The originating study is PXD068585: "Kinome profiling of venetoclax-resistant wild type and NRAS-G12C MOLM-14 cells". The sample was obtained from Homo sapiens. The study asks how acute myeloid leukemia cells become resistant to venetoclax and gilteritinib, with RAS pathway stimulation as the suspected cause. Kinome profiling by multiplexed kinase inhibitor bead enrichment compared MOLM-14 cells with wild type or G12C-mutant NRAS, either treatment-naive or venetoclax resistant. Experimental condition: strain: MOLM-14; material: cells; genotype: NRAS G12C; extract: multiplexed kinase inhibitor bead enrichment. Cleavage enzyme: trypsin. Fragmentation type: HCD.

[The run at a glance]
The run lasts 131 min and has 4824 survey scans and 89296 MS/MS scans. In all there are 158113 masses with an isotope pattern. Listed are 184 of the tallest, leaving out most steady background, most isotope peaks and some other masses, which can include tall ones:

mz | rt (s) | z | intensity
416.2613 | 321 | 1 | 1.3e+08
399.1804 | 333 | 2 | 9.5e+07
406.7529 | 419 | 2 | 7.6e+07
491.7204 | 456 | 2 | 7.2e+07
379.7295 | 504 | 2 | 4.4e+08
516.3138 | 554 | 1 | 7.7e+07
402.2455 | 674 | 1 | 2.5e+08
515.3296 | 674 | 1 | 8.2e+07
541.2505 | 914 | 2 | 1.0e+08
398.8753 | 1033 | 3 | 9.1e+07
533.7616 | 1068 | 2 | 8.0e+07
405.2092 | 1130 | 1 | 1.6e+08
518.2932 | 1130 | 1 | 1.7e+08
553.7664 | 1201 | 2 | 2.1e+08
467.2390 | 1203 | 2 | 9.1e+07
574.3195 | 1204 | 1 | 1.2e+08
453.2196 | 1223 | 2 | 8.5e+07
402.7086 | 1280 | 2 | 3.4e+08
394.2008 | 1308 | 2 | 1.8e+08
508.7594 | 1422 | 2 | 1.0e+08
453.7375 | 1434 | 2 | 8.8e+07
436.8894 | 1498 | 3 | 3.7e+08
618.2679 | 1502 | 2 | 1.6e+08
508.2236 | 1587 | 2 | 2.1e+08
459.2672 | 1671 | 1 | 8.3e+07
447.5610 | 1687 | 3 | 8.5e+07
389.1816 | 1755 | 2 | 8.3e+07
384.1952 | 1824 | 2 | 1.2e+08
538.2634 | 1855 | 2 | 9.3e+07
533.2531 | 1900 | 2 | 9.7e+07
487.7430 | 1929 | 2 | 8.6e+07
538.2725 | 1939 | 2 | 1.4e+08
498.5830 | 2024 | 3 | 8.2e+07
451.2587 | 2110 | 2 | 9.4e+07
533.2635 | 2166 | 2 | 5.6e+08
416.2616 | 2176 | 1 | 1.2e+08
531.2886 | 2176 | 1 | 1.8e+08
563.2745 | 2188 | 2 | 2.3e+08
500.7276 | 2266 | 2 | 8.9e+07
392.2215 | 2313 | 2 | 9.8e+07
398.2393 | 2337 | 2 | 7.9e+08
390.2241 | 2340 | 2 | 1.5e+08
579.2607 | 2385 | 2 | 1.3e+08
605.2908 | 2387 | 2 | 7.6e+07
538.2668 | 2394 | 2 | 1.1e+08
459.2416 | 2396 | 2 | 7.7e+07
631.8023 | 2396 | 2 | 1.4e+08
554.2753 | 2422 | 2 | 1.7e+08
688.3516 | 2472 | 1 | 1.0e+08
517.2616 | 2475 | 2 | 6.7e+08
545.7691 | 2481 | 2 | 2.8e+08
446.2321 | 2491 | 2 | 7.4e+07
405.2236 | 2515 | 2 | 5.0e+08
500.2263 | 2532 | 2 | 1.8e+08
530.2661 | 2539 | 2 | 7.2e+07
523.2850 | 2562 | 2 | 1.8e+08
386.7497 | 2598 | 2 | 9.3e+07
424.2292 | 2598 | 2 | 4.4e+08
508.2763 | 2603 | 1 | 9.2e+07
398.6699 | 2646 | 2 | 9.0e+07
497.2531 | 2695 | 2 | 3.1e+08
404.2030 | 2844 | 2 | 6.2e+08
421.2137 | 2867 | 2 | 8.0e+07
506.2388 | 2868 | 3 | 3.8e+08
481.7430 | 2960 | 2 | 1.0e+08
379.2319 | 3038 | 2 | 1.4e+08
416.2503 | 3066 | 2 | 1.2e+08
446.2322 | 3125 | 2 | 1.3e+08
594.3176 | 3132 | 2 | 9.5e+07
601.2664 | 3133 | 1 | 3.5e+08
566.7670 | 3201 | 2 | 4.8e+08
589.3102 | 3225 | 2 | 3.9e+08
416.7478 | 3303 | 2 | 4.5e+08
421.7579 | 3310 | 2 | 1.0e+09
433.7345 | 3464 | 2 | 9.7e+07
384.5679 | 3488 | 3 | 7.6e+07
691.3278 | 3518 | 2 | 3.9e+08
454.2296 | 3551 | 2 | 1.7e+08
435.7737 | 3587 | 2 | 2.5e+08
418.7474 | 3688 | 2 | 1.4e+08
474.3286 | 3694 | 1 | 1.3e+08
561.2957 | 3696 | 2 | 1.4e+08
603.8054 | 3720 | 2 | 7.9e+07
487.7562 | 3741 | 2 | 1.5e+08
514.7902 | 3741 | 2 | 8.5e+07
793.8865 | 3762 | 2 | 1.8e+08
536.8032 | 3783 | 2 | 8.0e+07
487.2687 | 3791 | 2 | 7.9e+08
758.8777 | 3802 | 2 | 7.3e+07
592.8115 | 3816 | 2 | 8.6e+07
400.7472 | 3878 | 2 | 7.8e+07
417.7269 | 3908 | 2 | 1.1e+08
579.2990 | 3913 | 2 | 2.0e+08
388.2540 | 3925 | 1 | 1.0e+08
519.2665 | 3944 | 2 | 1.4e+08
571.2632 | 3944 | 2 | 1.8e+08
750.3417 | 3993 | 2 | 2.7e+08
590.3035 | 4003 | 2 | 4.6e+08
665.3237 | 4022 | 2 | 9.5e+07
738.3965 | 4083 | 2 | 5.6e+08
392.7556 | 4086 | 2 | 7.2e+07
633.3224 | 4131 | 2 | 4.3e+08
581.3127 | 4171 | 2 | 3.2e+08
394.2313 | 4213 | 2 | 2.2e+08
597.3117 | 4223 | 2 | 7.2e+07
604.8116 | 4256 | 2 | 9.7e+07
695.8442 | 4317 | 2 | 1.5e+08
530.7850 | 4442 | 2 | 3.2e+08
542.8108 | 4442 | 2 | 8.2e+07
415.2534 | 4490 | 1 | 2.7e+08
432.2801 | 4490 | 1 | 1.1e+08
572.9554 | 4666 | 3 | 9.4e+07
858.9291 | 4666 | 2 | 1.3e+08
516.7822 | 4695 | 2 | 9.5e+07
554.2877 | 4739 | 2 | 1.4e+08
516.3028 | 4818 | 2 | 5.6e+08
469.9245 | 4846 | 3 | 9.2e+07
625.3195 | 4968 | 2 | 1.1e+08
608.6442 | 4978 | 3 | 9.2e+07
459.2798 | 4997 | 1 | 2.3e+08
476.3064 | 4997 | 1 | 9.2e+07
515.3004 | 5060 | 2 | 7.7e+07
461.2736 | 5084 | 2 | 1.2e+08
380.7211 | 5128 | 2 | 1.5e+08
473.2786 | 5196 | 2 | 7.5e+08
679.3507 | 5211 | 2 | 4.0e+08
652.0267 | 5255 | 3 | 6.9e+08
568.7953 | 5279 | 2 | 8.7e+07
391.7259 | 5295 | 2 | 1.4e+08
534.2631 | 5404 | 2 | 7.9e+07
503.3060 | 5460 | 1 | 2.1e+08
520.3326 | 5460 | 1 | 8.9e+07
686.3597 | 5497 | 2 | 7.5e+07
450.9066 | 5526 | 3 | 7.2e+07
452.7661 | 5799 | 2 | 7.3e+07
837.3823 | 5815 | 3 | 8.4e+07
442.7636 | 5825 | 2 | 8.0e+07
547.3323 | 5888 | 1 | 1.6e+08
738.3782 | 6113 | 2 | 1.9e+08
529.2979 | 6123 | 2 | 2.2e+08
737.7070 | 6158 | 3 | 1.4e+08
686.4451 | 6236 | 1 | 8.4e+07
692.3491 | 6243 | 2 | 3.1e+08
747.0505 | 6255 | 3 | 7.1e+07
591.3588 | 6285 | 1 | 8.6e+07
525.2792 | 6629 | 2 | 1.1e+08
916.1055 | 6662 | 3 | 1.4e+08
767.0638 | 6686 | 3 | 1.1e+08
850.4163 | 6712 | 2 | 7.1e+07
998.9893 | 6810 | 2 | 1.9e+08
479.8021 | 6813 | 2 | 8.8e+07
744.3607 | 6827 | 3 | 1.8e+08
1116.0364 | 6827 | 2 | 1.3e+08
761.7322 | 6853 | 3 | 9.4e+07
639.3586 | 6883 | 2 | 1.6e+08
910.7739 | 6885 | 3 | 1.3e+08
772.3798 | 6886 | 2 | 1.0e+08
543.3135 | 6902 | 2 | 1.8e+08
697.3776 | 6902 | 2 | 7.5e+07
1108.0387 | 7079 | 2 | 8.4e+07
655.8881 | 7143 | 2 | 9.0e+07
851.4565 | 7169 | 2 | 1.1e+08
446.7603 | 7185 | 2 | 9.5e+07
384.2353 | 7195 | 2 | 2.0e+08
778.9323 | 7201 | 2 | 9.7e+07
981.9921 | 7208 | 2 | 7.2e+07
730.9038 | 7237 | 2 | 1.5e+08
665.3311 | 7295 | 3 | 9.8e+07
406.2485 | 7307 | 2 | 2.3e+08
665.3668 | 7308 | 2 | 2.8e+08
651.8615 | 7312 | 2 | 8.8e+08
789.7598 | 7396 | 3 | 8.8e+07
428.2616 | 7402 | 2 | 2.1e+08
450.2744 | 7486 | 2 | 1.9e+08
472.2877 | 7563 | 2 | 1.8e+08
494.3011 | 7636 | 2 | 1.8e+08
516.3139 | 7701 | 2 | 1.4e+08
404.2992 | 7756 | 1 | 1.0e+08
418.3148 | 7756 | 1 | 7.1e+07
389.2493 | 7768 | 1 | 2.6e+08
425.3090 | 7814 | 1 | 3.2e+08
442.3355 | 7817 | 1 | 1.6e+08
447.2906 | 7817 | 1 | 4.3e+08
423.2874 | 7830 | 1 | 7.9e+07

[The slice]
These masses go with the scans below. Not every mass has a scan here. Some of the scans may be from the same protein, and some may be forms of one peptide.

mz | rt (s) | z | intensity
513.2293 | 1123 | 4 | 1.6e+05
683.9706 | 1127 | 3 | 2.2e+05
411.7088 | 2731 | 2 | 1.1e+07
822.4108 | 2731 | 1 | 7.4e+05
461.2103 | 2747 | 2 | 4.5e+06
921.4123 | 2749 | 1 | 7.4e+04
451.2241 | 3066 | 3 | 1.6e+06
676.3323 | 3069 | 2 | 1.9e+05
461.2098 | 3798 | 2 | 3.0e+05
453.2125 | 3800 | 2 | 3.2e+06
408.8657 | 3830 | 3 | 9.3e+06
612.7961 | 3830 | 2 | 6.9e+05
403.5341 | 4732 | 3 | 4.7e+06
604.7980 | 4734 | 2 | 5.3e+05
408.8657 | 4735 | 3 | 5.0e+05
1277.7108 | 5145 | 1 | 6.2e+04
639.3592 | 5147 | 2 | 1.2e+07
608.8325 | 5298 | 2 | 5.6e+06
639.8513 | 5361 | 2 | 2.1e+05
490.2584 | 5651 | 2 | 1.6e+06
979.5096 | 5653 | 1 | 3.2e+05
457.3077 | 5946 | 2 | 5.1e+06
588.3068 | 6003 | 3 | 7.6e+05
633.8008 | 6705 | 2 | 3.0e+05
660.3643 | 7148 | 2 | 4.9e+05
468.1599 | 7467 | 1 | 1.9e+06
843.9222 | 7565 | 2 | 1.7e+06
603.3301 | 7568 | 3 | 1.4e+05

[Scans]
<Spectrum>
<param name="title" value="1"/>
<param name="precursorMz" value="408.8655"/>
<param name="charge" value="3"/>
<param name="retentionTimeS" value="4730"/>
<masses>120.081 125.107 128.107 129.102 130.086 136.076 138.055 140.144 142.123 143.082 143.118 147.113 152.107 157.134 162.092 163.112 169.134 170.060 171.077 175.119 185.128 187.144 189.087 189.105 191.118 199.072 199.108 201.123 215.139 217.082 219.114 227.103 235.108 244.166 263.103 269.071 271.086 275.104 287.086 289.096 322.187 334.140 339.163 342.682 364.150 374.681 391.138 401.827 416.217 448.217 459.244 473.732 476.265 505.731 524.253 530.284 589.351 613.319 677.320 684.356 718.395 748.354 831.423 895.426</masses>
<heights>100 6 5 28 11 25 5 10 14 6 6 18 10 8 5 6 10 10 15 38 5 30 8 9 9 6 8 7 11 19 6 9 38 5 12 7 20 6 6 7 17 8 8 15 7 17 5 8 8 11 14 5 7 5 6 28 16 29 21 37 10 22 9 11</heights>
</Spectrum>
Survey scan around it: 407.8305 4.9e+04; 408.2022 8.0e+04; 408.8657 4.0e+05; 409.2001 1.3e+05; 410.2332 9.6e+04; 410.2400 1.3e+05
ID: LTDFAM[+15.9949]AHFR
Conf.: 99%
Fragment matches:
175.119 y1+
322.187 y2+
459.244 y3+
530.284 y4+
677.320 y5+
339.163 y5++
748.354 y6+
374.681 y6++
895.426 y7+
448.217 y7++
505.731 y8++
215.139 b2+
613.319 y5-CH4SO+
684.356 y6-CH4SO+
342.682 y6-CH4SO++
831.423 y7-CH4SO+
416.217 y7-CH4SO++
473.732 y8-CH4SO++
187.144 a2+
334.140 int DFA
364.150 int TDF
120.081 imm. F

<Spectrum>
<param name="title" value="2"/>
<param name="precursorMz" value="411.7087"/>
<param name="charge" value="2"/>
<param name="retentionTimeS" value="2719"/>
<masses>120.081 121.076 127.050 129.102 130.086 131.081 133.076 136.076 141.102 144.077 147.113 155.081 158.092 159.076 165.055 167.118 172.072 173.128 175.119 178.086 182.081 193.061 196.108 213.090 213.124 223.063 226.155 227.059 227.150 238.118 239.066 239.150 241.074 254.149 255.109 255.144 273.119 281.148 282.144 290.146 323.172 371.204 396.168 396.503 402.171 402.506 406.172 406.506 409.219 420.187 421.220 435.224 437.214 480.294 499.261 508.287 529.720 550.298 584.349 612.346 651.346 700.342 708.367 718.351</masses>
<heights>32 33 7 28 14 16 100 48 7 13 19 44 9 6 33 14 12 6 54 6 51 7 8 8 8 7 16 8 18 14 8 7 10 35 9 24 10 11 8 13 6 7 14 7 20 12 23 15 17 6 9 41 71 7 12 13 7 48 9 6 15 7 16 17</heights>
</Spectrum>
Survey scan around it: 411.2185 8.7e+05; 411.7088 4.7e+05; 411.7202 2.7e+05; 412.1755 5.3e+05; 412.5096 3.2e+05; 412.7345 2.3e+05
ID: NGTLFDR
Conf.: 99%
Fragment matches:
175.119 y1+
290.146 y2+
437.214 y3+
550.298 y4+
651.346 y5+
708.367 y6+
172.072 b2+
273.119 b3+
158.092 y1-NH3+
420.187 y3-NH3+
255.109 b3-H2O+
144.077 a2+
120.081 imm. F

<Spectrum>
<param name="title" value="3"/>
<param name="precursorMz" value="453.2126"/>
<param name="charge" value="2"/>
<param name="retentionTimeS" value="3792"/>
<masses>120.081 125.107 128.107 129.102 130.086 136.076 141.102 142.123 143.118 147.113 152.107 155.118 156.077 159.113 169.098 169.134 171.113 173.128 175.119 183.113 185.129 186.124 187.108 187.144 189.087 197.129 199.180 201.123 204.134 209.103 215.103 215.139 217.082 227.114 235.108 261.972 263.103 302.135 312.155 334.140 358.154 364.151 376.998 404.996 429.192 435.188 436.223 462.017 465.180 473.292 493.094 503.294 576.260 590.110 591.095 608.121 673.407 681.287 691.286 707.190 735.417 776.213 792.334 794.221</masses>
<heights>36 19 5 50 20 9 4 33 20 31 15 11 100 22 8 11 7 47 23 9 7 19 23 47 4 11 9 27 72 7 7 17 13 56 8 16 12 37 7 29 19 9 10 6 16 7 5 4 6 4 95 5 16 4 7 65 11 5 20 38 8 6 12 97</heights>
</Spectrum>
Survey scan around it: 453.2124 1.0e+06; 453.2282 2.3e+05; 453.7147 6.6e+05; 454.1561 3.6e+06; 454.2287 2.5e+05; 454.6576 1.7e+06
Relative to scan 1, this peptide measures about 319.16 Da lighter. Shared peaks include that scan's b2+. Shifted by that mass: that scan's y5+ to 358.154 (y3+ here), y6+ to 429.192 (y4+ here), y7+ to 576.260 (y5+ here).
ID: LTDFAMAH
Conf.: 99%
Fragment matches:
156.077 y1+
227.114 y2+
358.154 y3+
429.192 y4+
576.260 y5+
691.286 y6+
792.334 y7+
215.139 b2+
209.103 y2-H2O+
197.129 b2-H2O+
312.155 b3-H2O+
187.144 a2+
334.140 int DFA
364.151 int TDF
435.188 int TDFA
465.180 int DFAM
120.081 imm. F

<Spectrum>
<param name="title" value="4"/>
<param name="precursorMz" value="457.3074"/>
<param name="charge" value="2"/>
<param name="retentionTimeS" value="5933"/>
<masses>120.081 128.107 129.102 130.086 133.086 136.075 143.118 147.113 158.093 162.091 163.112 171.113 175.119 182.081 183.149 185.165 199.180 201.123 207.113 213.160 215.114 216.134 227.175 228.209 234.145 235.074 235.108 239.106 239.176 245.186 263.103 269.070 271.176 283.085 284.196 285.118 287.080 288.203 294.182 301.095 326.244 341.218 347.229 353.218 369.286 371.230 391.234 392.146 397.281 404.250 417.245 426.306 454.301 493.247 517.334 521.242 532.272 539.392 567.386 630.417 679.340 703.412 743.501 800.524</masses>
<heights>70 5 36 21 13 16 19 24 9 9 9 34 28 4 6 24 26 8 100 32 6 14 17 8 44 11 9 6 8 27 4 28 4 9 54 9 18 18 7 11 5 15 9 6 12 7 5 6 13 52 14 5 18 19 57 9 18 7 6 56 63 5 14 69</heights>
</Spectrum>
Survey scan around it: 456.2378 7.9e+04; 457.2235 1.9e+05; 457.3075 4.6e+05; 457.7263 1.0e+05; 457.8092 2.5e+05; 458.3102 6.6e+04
ID: IGILIGISK
Conf.: 99%
Fragment matches:
147.113 y1+
234.145 y2+
347.229 y3+
404.250 y4+
517.334 y5+
630.417 y6+
743.501 y7+
800.524 y8+
171.113 b2+
284.196 b3+
397.281 b4+
567.386 b6+
129.102 y1-H2O+
130.086 y1-NH3+
216.134 y2-H2O+
143.118 a2+
369.286 a4+
539.392 a6+
371.230 int IGIS

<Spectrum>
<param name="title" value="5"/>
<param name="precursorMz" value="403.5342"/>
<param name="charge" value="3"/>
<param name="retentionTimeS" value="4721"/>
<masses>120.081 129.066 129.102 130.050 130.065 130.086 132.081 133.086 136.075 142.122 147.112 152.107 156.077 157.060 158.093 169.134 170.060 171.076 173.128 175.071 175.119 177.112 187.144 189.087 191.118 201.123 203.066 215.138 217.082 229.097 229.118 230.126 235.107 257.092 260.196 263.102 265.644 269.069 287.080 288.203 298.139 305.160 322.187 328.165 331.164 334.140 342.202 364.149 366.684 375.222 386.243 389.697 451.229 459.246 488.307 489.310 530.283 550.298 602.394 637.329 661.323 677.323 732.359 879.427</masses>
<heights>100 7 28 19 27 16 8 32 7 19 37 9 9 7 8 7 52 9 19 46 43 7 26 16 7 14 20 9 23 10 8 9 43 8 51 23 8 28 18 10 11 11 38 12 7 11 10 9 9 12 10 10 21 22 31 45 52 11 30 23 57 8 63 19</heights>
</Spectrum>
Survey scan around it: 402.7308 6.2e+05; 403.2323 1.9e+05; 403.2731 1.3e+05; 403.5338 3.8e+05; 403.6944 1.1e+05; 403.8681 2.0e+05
Relative to scan 1, the neutral mass is about 15.99 Da lighter. The peaks in common include that scan's b2+, y1+, y2+, y3+ and y4+. Moved by the same mass, divided by the ion's charge: that scan's y5+ to 661.323, y5++ to 331.164, y6+ to 732.359, y6++ to 366.684, y7+ to 879.427.
ID: LTDFAMAHFR
Conf.: 99%
Fragment matches:
175.119 y1+
322.187 y2+
459.246 y3+
230.126 y3++
530.283 y4+
265.644 y4++
661.323 y5+
331.164 y5++
732.359 y6+
366.684 y6++
879.427 y7+
215.138 b2+
158.093 y1-NH3+
305.160 y2-NH3+
187.144 a2+
334.140 int DFA
364.149 int TDF
120.081 imm. F

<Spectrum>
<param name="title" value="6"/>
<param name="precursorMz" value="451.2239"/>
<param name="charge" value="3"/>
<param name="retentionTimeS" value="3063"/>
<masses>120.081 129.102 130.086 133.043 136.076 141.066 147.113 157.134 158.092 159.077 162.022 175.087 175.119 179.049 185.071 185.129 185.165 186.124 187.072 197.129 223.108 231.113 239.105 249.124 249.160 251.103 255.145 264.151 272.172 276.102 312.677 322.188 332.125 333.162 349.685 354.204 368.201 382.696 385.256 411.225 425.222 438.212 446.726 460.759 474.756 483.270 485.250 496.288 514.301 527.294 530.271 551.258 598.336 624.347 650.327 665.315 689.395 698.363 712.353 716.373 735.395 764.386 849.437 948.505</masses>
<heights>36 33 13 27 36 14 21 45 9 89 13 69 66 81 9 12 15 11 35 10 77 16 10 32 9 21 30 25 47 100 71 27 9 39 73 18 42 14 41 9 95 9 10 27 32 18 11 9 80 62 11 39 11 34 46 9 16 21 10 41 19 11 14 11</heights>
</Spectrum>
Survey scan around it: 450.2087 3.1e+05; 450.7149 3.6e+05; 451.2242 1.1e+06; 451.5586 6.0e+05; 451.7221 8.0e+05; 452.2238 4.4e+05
ID: AIHYLHNVQPC[+57.0215]
Conf.: 99%
Fragment matches:
179.049 y1+
276.102 y2+
185.129 b2+
322.188 b3+
485.250 b4+
598.336 b5+
735.395 b6+
368.201 b6++
849.437 b7+
425.222 b7++
948.505 b8+
474.756 b8++
530.271 b9-NH3++
157.134 a2+
133.043 imm. C(cam)
136.076 imm. Y

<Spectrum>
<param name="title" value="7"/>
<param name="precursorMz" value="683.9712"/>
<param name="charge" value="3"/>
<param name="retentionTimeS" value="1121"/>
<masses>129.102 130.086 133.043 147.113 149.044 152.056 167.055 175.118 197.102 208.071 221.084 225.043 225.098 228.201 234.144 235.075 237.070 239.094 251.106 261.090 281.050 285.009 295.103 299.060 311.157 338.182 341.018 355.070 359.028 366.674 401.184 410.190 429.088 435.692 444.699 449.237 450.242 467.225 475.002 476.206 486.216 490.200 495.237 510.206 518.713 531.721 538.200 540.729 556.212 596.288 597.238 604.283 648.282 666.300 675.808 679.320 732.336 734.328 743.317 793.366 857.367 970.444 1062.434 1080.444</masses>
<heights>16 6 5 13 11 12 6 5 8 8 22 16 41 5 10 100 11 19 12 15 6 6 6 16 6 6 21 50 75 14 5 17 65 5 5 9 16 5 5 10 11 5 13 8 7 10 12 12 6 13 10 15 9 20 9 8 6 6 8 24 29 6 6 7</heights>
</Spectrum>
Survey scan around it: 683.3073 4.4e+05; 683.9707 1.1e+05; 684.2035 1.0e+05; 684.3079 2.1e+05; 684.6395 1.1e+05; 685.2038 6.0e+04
ID: SHLEHQSC[+57.0215]TINM[+15.9949]TSSSSK
Conf.: 99%
Fragment matches:
147.113 y1+
234.144 y2+
495.237 y5+
596.288 y6+
743.317 y7+
857.367 y8+
970.444 y9+
225.098 b2+
338.182 b3+
467.225 b4+
604.283 b5+
732.336 b6+
366.674 b6++
410.190 b7++
490.200 b8++
1080.444 b9+
540.729 b9++
129.102 y1-H2O+
130.086 y1-NH3+
679.320 y7-CH4SO+
793.366 y8-CH4SO+
401.184 b7-H2O++
1062.434 b9-H2O+
531.721 b9-H2O++
197.102 a2+
133.043 imm. C(cam)

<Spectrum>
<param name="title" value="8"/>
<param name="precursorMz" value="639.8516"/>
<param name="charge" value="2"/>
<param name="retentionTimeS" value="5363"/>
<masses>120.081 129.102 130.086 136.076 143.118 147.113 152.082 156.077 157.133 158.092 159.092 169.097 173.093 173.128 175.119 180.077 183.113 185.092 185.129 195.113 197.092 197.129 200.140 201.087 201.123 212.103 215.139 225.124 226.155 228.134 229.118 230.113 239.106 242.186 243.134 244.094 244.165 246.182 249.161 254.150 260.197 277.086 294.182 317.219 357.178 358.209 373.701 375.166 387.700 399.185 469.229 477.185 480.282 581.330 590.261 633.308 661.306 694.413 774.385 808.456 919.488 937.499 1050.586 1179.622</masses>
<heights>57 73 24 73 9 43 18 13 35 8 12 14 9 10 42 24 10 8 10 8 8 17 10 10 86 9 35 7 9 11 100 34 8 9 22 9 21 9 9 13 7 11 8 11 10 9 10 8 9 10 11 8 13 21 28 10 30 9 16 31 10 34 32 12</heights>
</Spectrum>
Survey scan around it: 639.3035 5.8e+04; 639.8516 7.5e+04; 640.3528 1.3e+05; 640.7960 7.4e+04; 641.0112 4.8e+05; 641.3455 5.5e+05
ID: VEIQ[+0.9840]NLTYAVK
Conf.: 99%
Fragment matches:
147.113 y1+
246.182 y2+
317.219 y3+
480.282 y4+
581.330 y5+
694.413 y6+
808.456 y7+
937.499 y8+
1050.586 y9+
1179.622 y10+
229.118 b2+
129.102 y1-H2O+
130.086 y1-NH3+
919.488 y8-H2O+
201.123 a2+
357.178 int IQ[+0.9840]N
136.076 imm. Y

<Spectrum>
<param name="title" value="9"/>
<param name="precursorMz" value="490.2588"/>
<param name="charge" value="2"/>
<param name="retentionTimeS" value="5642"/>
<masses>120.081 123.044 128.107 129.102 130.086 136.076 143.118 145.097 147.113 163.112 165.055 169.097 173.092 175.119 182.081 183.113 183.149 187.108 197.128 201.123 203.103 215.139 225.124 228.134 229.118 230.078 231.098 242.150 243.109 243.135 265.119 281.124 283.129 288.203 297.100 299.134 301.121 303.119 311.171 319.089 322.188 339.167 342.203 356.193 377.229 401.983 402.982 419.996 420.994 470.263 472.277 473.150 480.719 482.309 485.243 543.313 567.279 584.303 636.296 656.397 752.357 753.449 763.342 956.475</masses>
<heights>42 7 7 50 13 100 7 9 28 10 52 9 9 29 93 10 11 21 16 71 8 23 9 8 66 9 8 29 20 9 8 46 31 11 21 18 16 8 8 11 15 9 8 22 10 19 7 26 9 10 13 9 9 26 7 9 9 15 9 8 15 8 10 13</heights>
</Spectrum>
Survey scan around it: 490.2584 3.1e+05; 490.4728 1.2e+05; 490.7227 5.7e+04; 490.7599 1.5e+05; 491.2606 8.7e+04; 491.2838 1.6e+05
ID: VEIQNLTY
Conf.: 99%
Fragment matches:
182.081 y1+
283.129 y2+
229.118 b2+
342.203 b3+
470.263 b4+
584.303 b5+
265.119 y2-H2O+
567.279 b5-NH3+
201.123 a2+
356.193 int IQN
136.076 imm. Y

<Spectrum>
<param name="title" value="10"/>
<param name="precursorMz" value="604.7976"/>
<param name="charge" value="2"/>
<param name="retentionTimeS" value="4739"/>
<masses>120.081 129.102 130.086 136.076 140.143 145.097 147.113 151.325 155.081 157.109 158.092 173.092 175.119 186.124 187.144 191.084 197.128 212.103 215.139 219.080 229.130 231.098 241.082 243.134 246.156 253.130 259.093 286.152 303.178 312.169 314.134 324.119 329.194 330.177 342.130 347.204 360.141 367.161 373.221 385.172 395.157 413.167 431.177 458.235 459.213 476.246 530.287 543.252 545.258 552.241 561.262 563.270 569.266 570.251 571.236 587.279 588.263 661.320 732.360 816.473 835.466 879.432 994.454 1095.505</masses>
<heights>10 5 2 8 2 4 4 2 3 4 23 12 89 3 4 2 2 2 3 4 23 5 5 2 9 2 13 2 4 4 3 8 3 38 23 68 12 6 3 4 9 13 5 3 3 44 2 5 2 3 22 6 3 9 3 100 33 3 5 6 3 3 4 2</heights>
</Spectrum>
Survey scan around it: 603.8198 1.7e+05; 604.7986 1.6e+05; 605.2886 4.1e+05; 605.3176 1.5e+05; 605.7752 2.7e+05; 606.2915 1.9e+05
The same neutral mass as scan 5, at another charge and at about the same time. Shared peaks include that scan's b2+, y1+, y4+, y5+, y6+ and y7+.
ID: LTDFAMAHFR
Conf.: 99%
Fragment matches:
175.119 y1+
530.287 y4+
661.320 y5+
732.360 y6+
879.432 y7+
994.454 y8+
1095.505 y9+
215.139 b2+
157.109 y1-H2O+
158.092 y1-NH3+
197.128 b2-H2O+
187.144 a2+
120.081 imm. F

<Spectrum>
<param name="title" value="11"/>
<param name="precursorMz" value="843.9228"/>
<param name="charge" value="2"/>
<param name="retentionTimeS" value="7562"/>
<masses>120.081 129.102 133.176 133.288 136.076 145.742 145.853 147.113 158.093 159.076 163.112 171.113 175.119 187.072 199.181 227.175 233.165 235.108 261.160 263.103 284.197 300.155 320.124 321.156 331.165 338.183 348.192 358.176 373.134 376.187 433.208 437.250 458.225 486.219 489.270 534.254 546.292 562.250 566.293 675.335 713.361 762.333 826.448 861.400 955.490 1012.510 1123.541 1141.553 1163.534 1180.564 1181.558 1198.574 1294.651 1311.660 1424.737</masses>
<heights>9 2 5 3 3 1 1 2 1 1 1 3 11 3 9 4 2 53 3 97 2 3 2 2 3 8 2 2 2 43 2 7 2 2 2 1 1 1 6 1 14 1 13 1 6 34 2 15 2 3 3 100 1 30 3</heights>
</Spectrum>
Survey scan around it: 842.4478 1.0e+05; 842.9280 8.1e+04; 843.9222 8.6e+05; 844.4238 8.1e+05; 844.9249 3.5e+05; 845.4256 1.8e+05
ID: DFLIGEGEIFEVYR
Conf.: 99%
Fragment matches:
175.119 y1+
338.183 y2+
437.250 y3+
566.293 y4+
713.361 y5+
826.448 y6+
955.490 y7+
1012.510 y8+
1141.553 y9+
1198.574 y10+
1311.660 y11+
1424.737 y12+
263.103 b2+
376.187 b3+
489.270 b4+
546.292 b5+
675.335 b6+
861.400 b8+
158.093 y1-NH3+
321.156 y2-NH3+
1123.541 y9-H2O+
1180.564 y10-H2O+
1181.558 y10-NH3+
358.176 b3-H2O+
235.108 a2+
348.192 a3+
159.076 int GE-CO
171.113 int IG
187.072 int GE
199.181 int LI-CO
227.175 int LI
233.165 int FL-CO
261.160 int FL
284.197 int LIG
300.155 int IGE
373.134 int GEGE
120.081 imm. F
136.076 imm. Y

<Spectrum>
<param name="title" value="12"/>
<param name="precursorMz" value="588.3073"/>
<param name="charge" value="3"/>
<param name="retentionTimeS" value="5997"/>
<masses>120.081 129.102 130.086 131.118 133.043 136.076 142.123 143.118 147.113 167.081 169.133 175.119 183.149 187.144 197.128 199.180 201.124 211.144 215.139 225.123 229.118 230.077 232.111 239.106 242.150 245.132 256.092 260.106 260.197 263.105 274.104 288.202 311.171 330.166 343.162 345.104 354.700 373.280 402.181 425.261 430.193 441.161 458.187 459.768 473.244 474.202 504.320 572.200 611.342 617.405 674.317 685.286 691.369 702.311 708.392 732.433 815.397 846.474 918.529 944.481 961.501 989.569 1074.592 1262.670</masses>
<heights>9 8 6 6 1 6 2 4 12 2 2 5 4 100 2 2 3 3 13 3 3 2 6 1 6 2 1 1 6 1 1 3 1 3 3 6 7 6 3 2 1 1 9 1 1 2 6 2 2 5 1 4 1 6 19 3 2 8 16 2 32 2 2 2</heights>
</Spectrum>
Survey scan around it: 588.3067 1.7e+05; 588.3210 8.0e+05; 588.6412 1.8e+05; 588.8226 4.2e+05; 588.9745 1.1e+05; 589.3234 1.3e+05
ID: LQC[+57.0215]VGDTAPLPWHIR
Conf.: 99%
Fragment matches:
175.119 y1+
288.202 y2+
425.261 y3+
611.342 y4+
708.392 y5+
354.700 y5++
918.529 y7+
459.768 y7++
989.569 y8+
1262.670 y11+
242.150 b2+
402.181 b3+
691.369 y5-NH3+
225.123 b2-NH3+
133.043 imm. C(cam)

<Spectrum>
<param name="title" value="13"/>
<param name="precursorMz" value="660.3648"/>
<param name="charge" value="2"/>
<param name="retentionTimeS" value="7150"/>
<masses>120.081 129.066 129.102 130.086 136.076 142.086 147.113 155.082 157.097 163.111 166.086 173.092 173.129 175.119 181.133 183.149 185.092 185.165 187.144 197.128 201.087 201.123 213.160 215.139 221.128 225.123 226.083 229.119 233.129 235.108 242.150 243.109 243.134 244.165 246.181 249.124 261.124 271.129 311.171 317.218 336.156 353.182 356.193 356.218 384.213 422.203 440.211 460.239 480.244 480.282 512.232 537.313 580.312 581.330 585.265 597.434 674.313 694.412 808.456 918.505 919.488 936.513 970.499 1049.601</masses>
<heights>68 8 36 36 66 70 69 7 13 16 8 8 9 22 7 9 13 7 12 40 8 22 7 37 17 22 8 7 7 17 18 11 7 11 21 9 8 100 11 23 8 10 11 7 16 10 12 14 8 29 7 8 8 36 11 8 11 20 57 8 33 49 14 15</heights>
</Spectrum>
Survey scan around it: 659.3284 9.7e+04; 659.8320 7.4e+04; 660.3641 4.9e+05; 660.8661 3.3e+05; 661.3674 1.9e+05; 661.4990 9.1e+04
Compared with scan 8, this peptide measures about 41.03 Da heavier. The peaks in common include that scan's y1+, y2+, y3+, y4+, y5+, y6+ and y7+.
ID: [+42.0106]-VEIQNLTYAVK
Conf.: 90%
Fragment matches:
147.113 y1+
246.181 y2+
317.218 y3+
480.282 y4+
581.330 y5+
694.412 y6+
808.456 y7+
936.513 y8+
1049.601 y9+
142.086 b1+
271.129 b2+
384.213 b3+
129.102 y1-H2O+
130.086 y1-NH3+
918.505 y8-H2O+
919.488 y8-NH3+
243.134 a2+
356.218 a3+
187.144 int LT-CO
197.128 int LT-H2O
215.139 int LT
235.108 int YA
242.150 int IQ
243.109 int QN
336.156 int TYA
356.193 int IQN
136.076 imm. Y

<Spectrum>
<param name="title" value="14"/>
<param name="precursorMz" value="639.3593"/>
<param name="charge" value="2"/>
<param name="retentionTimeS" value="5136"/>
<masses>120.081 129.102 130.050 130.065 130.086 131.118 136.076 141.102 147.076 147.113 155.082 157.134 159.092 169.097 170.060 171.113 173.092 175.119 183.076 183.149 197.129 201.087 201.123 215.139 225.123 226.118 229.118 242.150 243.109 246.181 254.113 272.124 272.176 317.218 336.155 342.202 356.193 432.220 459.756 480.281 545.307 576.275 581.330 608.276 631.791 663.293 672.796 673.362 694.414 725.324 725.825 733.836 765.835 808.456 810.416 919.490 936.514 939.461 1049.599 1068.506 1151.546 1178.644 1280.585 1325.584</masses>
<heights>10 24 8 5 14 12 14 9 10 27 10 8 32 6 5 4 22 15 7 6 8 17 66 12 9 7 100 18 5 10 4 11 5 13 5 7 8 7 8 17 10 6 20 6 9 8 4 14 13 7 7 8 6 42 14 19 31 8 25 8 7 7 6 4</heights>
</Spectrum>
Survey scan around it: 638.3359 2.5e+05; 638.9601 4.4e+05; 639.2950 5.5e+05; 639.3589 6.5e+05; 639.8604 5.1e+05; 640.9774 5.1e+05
Compared with scan 8, the neutral mass is about 0.98 Da lighter. Shared peaks include scan 8's b2+, y1+, y2+, y3+, y4+, y5+, y6+ and y7+. Shifted by that mass: that scan's y8+ to 936.514, y9+ to 1049.599, y10+ to 1178.644.
ID: VEIQNLTYAVK
Conf.: 99%
Fragment matches:
147.113 y1+
246.181 y2+
317.218 y3+
480.281 y4+
581.330 y5+
694.414 y6+
808.456 y7+
936.514 y8+
1049.599 y9+
1178.644 y10+
229.118 b2+
342.202 b3+
129.102 y1-H2O+
130.086 y1-NH3+
919.490 y8-NH3+
459.756 y8-H2O++
201.123 a2+
171.113 int AV
197.129 int LT-H2O
215.139 int LT
242.150 int IQ
243.109 int QN
336.155 int TYA
356.193 int IQN
136.076 imm. Y
Looks chimeric with: EAALWEM[+15.9949]EEHQLQER/3 at m/z 638.96, with y1+ 175.119, b2+ 201.087, b3+ 272.124, y3+ 432.220, y4+ 545.307, y5+ 673.362, y7+ 939.461, y8+ 1068.506

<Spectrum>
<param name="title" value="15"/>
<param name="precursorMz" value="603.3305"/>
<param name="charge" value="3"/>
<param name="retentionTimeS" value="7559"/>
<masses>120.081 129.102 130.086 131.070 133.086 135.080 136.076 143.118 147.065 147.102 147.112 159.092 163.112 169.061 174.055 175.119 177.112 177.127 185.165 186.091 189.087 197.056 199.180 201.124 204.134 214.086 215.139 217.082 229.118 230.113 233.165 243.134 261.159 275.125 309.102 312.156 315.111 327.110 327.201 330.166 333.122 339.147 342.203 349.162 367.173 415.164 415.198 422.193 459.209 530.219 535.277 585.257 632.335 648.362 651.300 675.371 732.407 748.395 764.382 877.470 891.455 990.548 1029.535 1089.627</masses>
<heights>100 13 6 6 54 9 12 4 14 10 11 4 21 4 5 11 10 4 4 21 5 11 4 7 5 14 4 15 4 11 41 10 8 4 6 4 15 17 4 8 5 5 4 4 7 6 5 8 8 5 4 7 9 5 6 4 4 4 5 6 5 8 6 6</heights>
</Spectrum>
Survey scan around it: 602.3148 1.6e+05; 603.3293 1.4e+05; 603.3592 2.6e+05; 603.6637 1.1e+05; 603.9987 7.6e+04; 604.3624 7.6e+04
ID: FLSELEVLLLFHHPN
Conf.: 95%
Fragment matches:
230.113 y2+
367.173 y3+
651.300 y5+
764.382 y6+
877.470 y7+
990.548 y8+
1089.627 y9+
261.159 b2+
349.162 y3-H2O+
233.165 a2+
312.156 int LSE-H2O
330.166 int LSE
342.203 int LEV
422.193 int FHH
459.209 int SELE
535.277 int LFHH
120.081 imm. F

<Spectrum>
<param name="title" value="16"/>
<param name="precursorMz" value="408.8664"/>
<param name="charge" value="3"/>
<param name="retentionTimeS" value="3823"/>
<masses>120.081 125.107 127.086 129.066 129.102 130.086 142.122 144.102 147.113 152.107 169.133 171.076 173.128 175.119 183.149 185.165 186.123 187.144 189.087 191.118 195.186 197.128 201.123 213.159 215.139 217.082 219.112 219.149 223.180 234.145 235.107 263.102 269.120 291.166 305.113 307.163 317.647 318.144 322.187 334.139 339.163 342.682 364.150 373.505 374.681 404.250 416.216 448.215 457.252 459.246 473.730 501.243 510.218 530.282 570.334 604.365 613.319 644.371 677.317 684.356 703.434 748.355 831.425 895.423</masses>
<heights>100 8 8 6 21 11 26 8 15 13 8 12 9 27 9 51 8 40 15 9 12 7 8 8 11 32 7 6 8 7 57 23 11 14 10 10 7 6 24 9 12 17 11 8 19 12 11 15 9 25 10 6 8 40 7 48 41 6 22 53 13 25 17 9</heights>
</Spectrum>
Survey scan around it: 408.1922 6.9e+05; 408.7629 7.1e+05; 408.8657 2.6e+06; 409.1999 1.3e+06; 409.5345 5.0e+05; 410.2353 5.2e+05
The same precursor as scan 1, but 15 min earlier. The peaks in common include that scan's y3+, y4+, y5+, y5++, y6+, y6++, y7+ and y7++.
ID: LTDFAM[+15.9949]AHFR
Conf.: 99%
Fragment matches:
175.119 y1+
322.187 y2+
459.246 y3+
530.282 y4+
677.317 y5+
339.163 y5++
748.355 y6+
374.681 y6++
895.423 y7+
448.215 y7++
215.139 b2+
613.319 y5-CH4SO+
307.163 y5-CH4SO++
684.356 y6-CH4SO+
342.682 y6-CH4SO++
831.425 y7-CH4SO+
416.216 y7-CH4SO++
197.128 b2-H2O+
187.144 a2+
334.139 int DFA
364.150 int TDF
120.081 imm. F

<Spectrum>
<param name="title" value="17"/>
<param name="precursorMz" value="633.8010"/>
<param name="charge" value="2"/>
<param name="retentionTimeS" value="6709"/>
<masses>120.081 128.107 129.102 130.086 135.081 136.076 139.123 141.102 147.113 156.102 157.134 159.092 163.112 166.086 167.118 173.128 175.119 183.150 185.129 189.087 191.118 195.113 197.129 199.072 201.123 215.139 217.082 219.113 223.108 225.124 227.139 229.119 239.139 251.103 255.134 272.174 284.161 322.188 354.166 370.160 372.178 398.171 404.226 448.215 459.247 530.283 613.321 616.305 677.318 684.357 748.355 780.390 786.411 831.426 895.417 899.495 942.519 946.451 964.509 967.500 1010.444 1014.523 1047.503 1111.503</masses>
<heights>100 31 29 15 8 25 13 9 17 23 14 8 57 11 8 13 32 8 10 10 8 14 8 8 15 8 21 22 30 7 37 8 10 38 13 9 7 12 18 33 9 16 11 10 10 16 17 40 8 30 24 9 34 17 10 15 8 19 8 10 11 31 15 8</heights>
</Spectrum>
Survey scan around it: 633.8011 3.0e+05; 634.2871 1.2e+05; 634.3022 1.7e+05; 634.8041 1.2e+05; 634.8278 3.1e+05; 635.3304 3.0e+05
Compared with scan 16, the neutral mass is about 42.01 Da heavier. Shared peaks include scan 16's y1+, y2+, y3+, y4+, y5+, y6+, y7+ and y7++.
ID: [+42.0106]-LTDFAM[+15.9949]AHFR
Conf.: 90%
Fragment matches:
175.119 y1+
322.188 y2+
459.247 y3+
530.283 y4+
677.318 y5+
748.355 y6+
895.417 y7+
448.215 y7++
1010.444 y8+
1111.503 y9+
156.102 b1+
372.178 b3+
613.321 y5-CH4SO+
684.357 y6-CH4SO+
831.426 y7-CH4SO+
946.451 y8-CH4SO+
1047.503 y9-CH4SO+
239.139 b2-H2O+
354.166 b3-H2O+
128.107 a1+
120.081 imm. F

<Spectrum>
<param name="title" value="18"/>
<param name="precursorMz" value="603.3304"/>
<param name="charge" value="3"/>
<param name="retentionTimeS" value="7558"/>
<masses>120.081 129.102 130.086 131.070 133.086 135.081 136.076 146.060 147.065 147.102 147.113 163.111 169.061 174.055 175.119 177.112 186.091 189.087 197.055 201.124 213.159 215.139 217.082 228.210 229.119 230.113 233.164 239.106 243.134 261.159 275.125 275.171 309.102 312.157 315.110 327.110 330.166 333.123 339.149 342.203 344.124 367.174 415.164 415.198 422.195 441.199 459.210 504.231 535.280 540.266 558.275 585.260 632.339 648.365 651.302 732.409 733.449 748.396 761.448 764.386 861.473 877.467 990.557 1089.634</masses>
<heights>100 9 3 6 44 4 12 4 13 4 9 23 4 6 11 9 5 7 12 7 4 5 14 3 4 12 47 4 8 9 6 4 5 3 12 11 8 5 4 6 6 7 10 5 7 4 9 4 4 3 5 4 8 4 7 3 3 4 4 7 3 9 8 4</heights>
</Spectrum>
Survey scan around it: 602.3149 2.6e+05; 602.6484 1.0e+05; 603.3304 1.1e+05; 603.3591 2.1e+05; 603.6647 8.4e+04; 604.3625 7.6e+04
Same precursor as scan 15 and at about the same time. Shared peaks include that scan's b2+, y2+, y3+, y5+, y6+, y7+, y8+ and y9+.
ID: FLSELEVLLLFHHPN
Conf.: 98%
Fragment matches:
230.113 y2+
367.174 y3+
504.231 y4+
651.302 y5+
764.386 y6+
877.467 y7+
990.557 y8+
1089.634 y9+
261.159 b2+
233.164 a2+
312.157 int LSE-H2O
330.166 int LSE
342.203 int LEV
422.195 int FHH
459.210 int SELE
535.280 int LFHH
120.081 imm. F

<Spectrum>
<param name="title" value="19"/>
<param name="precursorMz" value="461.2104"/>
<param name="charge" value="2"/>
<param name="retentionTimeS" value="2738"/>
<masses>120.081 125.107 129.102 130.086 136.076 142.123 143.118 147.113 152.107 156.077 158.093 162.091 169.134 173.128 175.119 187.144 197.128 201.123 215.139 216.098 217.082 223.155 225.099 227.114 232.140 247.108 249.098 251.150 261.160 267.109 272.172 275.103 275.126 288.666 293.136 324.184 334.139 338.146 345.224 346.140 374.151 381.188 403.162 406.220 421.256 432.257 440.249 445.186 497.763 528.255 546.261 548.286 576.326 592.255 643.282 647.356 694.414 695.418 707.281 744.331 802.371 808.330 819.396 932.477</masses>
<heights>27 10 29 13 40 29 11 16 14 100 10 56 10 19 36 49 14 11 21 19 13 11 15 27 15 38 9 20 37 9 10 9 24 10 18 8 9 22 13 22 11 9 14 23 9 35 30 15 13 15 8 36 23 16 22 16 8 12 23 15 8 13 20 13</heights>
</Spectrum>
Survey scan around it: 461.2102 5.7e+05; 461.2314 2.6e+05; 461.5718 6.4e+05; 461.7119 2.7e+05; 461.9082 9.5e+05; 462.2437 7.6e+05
Compared with scan 3, this peptide measures about 16.00 Da heavier. Shared peaks include scan 3's b2+, y1+ and y2+. Moved by the same mass: scan 3's y3+ to 374.151, y4+ to 445.186, y5+ to 592.255, y6+ to 707.281, y7+ to 808.330.
ID: LTDFAM[+15.9949]AH
Conf.: 99%
Fragment matches:
156.077 y1+
227.114 y2+
374.151 y3+
445.186 y4+
592.255 y5+
707.281 y6+
808.330 y7+
215.139 b2+
381.188 y4-CH4SO+
528.255 y5-CH4SO+
643.282 y6-CH4SO+
744.331 y7-CH4SO+
197.128 b2-H2O+
187.144 a2+
334.139 int DFA
120.081 imm. F

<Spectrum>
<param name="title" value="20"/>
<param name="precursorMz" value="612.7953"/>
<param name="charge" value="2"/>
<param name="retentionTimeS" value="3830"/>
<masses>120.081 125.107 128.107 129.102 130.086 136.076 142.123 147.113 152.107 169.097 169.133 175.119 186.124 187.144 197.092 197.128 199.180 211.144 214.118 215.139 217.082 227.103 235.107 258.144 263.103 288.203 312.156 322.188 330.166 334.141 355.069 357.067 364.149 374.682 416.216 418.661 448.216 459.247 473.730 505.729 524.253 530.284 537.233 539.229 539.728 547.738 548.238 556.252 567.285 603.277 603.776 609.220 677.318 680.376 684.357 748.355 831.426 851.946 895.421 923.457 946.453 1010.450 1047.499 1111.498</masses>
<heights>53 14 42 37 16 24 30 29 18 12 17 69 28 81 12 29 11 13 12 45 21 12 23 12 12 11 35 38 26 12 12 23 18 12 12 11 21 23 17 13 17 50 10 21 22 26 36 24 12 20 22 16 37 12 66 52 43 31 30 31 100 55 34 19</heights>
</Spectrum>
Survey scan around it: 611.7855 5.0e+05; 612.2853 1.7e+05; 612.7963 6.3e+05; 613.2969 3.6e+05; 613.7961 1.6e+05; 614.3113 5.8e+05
The same neutral mass as scan 16, at another charge and at about the same time. Shared peaks include that scan's y2+, y3+, y4+, y5+, y6+, y6++, y7+ and y7++.
ID: LTDFAM[+15.9949]AHFR
Conf.: 99%
Fragment matches:
175.119 y1+
322.188 y2+
459.247 y3+
530.284 y4+
677.318 y5+
748.355 y6+
374.682 y6++
895.421 y7+
448.216 y7++
1010.450 y8+
505.729 y8++
1111.498 y9+
556.252 y9++
215.139 b2+
330.166 b3+
684.357 y6-CH4SO+
831.426 y7-CH4SO+
416.216 y7-CH4SO++
946.453 y8-CH4SO+
473.730 y8-CH4SO++
1047.499 y9-CH4SO+
524.253 y9-CH4SO++
547.738 y9-NH3++
197.128 b2-H2O+
312.156 b3-H2O+
187.144 a2+
217.082 int TD
235.107 int DF-CO
263.103 int DF
334.141 int DFA
364.149 int TDF
120.081 imm. F
548.238 y9-NH3++ iso1

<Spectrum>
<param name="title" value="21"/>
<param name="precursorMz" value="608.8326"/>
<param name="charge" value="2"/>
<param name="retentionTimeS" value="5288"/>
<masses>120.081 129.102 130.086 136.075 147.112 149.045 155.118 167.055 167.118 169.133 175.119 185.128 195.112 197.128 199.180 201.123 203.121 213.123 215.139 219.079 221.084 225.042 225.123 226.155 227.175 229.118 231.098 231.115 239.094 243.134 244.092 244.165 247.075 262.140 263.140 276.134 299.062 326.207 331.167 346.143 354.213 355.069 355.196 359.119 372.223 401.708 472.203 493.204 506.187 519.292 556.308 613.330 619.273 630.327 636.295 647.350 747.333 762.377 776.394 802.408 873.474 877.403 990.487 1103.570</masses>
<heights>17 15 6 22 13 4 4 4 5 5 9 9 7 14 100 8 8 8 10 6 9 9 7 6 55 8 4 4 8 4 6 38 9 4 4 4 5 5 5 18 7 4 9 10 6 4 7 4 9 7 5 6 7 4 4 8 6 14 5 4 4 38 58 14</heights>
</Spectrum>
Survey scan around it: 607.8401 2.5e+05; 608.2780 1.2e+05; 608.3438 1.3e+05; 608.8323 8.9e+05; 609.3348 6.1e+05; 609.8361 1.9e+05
ID: ILLDDQFQPK
Conf.: 99%
Fragment matches:
147.112 y1+
244.165 y2+
372.223 y3+
519.292 y4+
647.350 y5+
762.377 y6+
877.403 y7+
990.487 y8+
1103.570 y9+
227.175 b2+
129.102 y1-H2O+
130.086 y1-NH3+
226.155 y2-H2O+
354.213 y3-H2O+
355.196 y3-NH3+
630.327 y5-NH3+
199.180 a2+
201.123 int LD-CO
229.118 int LD
244.092 int DQ
276.134 int QF
359.119 int DDQ
472.203 int LDDQ
506.187 int DDQF
120.081 imm. F

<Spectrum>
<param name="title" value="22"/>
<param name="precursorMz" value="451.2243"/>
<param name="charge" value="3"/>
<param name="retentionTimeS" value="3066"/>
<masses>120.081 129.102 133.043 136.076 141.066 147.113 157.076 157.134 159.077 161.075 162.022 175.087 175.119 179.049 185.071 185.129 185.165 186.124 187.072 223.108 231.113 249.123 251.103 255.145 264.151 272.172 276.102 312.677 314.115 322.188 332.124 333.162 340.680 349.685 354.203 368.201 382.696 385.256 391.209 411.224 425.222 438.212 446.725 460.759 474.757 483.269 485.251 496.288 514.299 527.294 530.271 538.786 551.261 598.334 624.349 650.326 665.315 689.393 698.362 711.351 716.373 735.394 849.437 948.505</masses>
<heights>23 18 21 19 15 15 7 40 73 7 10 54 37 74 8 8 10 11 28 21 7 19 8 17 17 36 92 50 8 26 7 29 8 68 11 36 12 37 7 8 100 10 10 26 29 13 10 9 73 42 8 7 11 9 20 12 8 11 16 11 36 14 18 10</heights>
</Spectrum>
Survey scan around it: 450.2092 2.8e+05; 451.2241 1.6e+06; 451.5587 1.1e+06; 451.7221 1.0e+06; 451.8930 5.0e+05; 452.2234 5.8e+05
Same precursor as scan 6 and at about the same time. Recurring here: that scan's b6+, b6++, b7+, b7++, b8+, b8++, y1+ and y2+.
ID: AIHYLHNVQPC[+57.0215]
Conf.: 99%
Fragment matches:
179.049 y1+
276.102 y2+
185.129 b2+
322.188 b3+
485.251 b4+
598.334 b5+
735.394 b6+
368.201 b6++
849.437 b7+
425.222 b7++
948.505 b8+
474.757 b8++
538.786 b9++
530.271 b9-NH3++
157.134 a2+
133.043 imm. C(cam)
136.076 imm. Y

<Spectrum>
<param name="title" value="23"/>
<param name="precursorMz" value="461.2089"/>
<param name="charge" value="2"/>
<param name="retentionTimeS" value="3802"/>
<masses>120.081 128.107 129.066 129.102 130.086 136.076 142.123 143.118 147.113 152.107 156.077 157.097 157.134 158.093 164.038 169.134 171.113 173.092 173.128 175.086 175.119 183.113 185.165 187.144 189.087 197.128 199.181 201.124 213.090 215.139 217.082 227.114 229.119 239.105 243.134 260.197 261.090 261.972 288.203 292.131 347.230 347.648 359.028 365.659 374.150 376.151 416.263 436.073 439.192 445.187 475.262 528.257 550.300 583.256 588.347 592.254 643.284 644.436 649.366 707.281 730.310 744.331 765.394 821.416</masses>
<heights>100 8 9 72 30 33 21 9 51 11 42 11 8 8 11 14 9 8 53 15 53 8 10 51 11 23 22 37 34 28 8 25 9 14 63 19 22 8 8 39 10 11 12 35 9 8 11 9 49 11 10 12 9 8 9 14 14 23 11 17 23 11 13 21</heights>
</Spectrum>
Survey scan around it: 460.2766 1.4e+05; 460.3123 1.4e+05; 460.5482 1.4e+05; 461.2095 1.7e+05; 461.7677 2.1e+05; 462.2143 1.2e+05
The same precursor as scan 19, but 18 min later. Shared peaks include that scan's b2+, y1+, y2+, y3+, y4+, y5+ and y6+.
ID: LTDFAM[+15.9949]AH
Conf.: 99%
Fragment matches:
156.077 y1+
227.114 y2+
374.150 y3+
445.187 y4+
592.254 y5+
707.281 y6+
215.139 b2+
528.257 y5-CH4SO+
643.284 y6-CH4SO+
744.331 y7-CH4SO+
197.128 b2-H2O+
187.144 a2+
120.081 imm. F

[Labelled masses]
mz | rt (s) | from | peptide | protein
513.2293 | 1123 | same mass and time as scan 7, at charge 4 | SHLEHQSC[+57.0215]TINM[+15.9949]TSSSSK | IRAK3
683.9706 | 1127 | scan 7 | SHLEHQSC[+57.0215]TINM[+15.9949]TSSSSK | IRAK3
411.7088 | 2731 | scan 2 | NGTLFDR | IRAK3
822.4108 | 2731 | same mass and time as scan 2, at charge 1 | NGTLFDR | IRAK3
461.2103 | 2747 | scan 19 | LTDFAM[+15.9949]AH | IRAK3
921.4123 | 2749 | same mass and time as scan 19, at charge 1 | LTDFAM[+15.9949]AH | IRAK3
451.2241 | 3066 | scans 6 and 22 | AIHYLHNVQPC[+57.0215] | IRAK3
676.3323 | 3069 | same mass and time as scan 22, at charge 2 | AIHYLHNVQPC[+57.0215] | IRAK3
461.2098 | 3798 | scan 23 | LTDFAM[+15.9949]AH | IRAK3
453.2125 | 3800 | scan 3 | LTDFAMAH | IRAK3
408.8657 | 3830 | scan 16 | LTDFAM[+15.9949]AHFR | IRAK3
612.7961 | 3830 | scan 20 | LTDFAM[+15.9949]AHFR | IRAK3
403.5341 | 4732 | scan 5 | LTDFAMAHFR | IRAK3
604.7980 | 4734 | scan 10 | LTDFAMAHFR | IRAK3
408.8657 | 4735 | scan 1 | LTDFAM[+15.9949]AHFR | IRAK3
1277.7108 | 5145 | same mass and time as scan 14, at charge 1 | VEIQNLTYAVK | IRAK3
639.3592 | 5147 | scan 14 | VEIQNLTYAVK | IRAK3
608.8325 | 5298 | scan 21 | ILLDDQFQPK | IRAK3
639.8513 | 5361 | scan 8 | VEIQ[+0.9840]NLTYAVK | IRAK3
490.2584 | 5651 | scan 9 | VEIQNLTY | IRAK3
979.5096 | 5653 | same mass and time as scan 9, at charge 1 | VEIQNLTY | IRAK3
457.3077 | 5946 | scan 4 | IGILIGISK | IRAK3
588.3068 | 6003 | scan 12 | LQC[+57.0215]VGDTAPLPWHIR | IRAK3
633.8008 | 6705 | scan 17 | [+42.0106]-LTDFAM[+15.9949]AHFR | IRAK3
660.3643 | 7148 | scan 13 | [+42.0106]-VEIQNLTYAVK | IRAK3
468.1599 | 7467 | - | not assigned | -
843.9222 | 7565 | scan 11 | DFLIGEGEIFEVYR | IRAK3
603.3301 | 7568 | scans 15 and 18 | FLSELEVLLLFHHPN | IRAK3

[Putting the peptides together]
- Scans 1, 2, 3, 4, 5, 6, 7, 8, 9, 10, 11, 12, 13, 14, 15, 16, 17, 18, 19, 20, 21, 22 and 23: 12 peptides of Interleukin-1 receptor-associated kinase 3 (IRAK3, Q9Y616). These scans cover residues 168-192, 209-223, 246-287 and 299-336 of its 596 residues.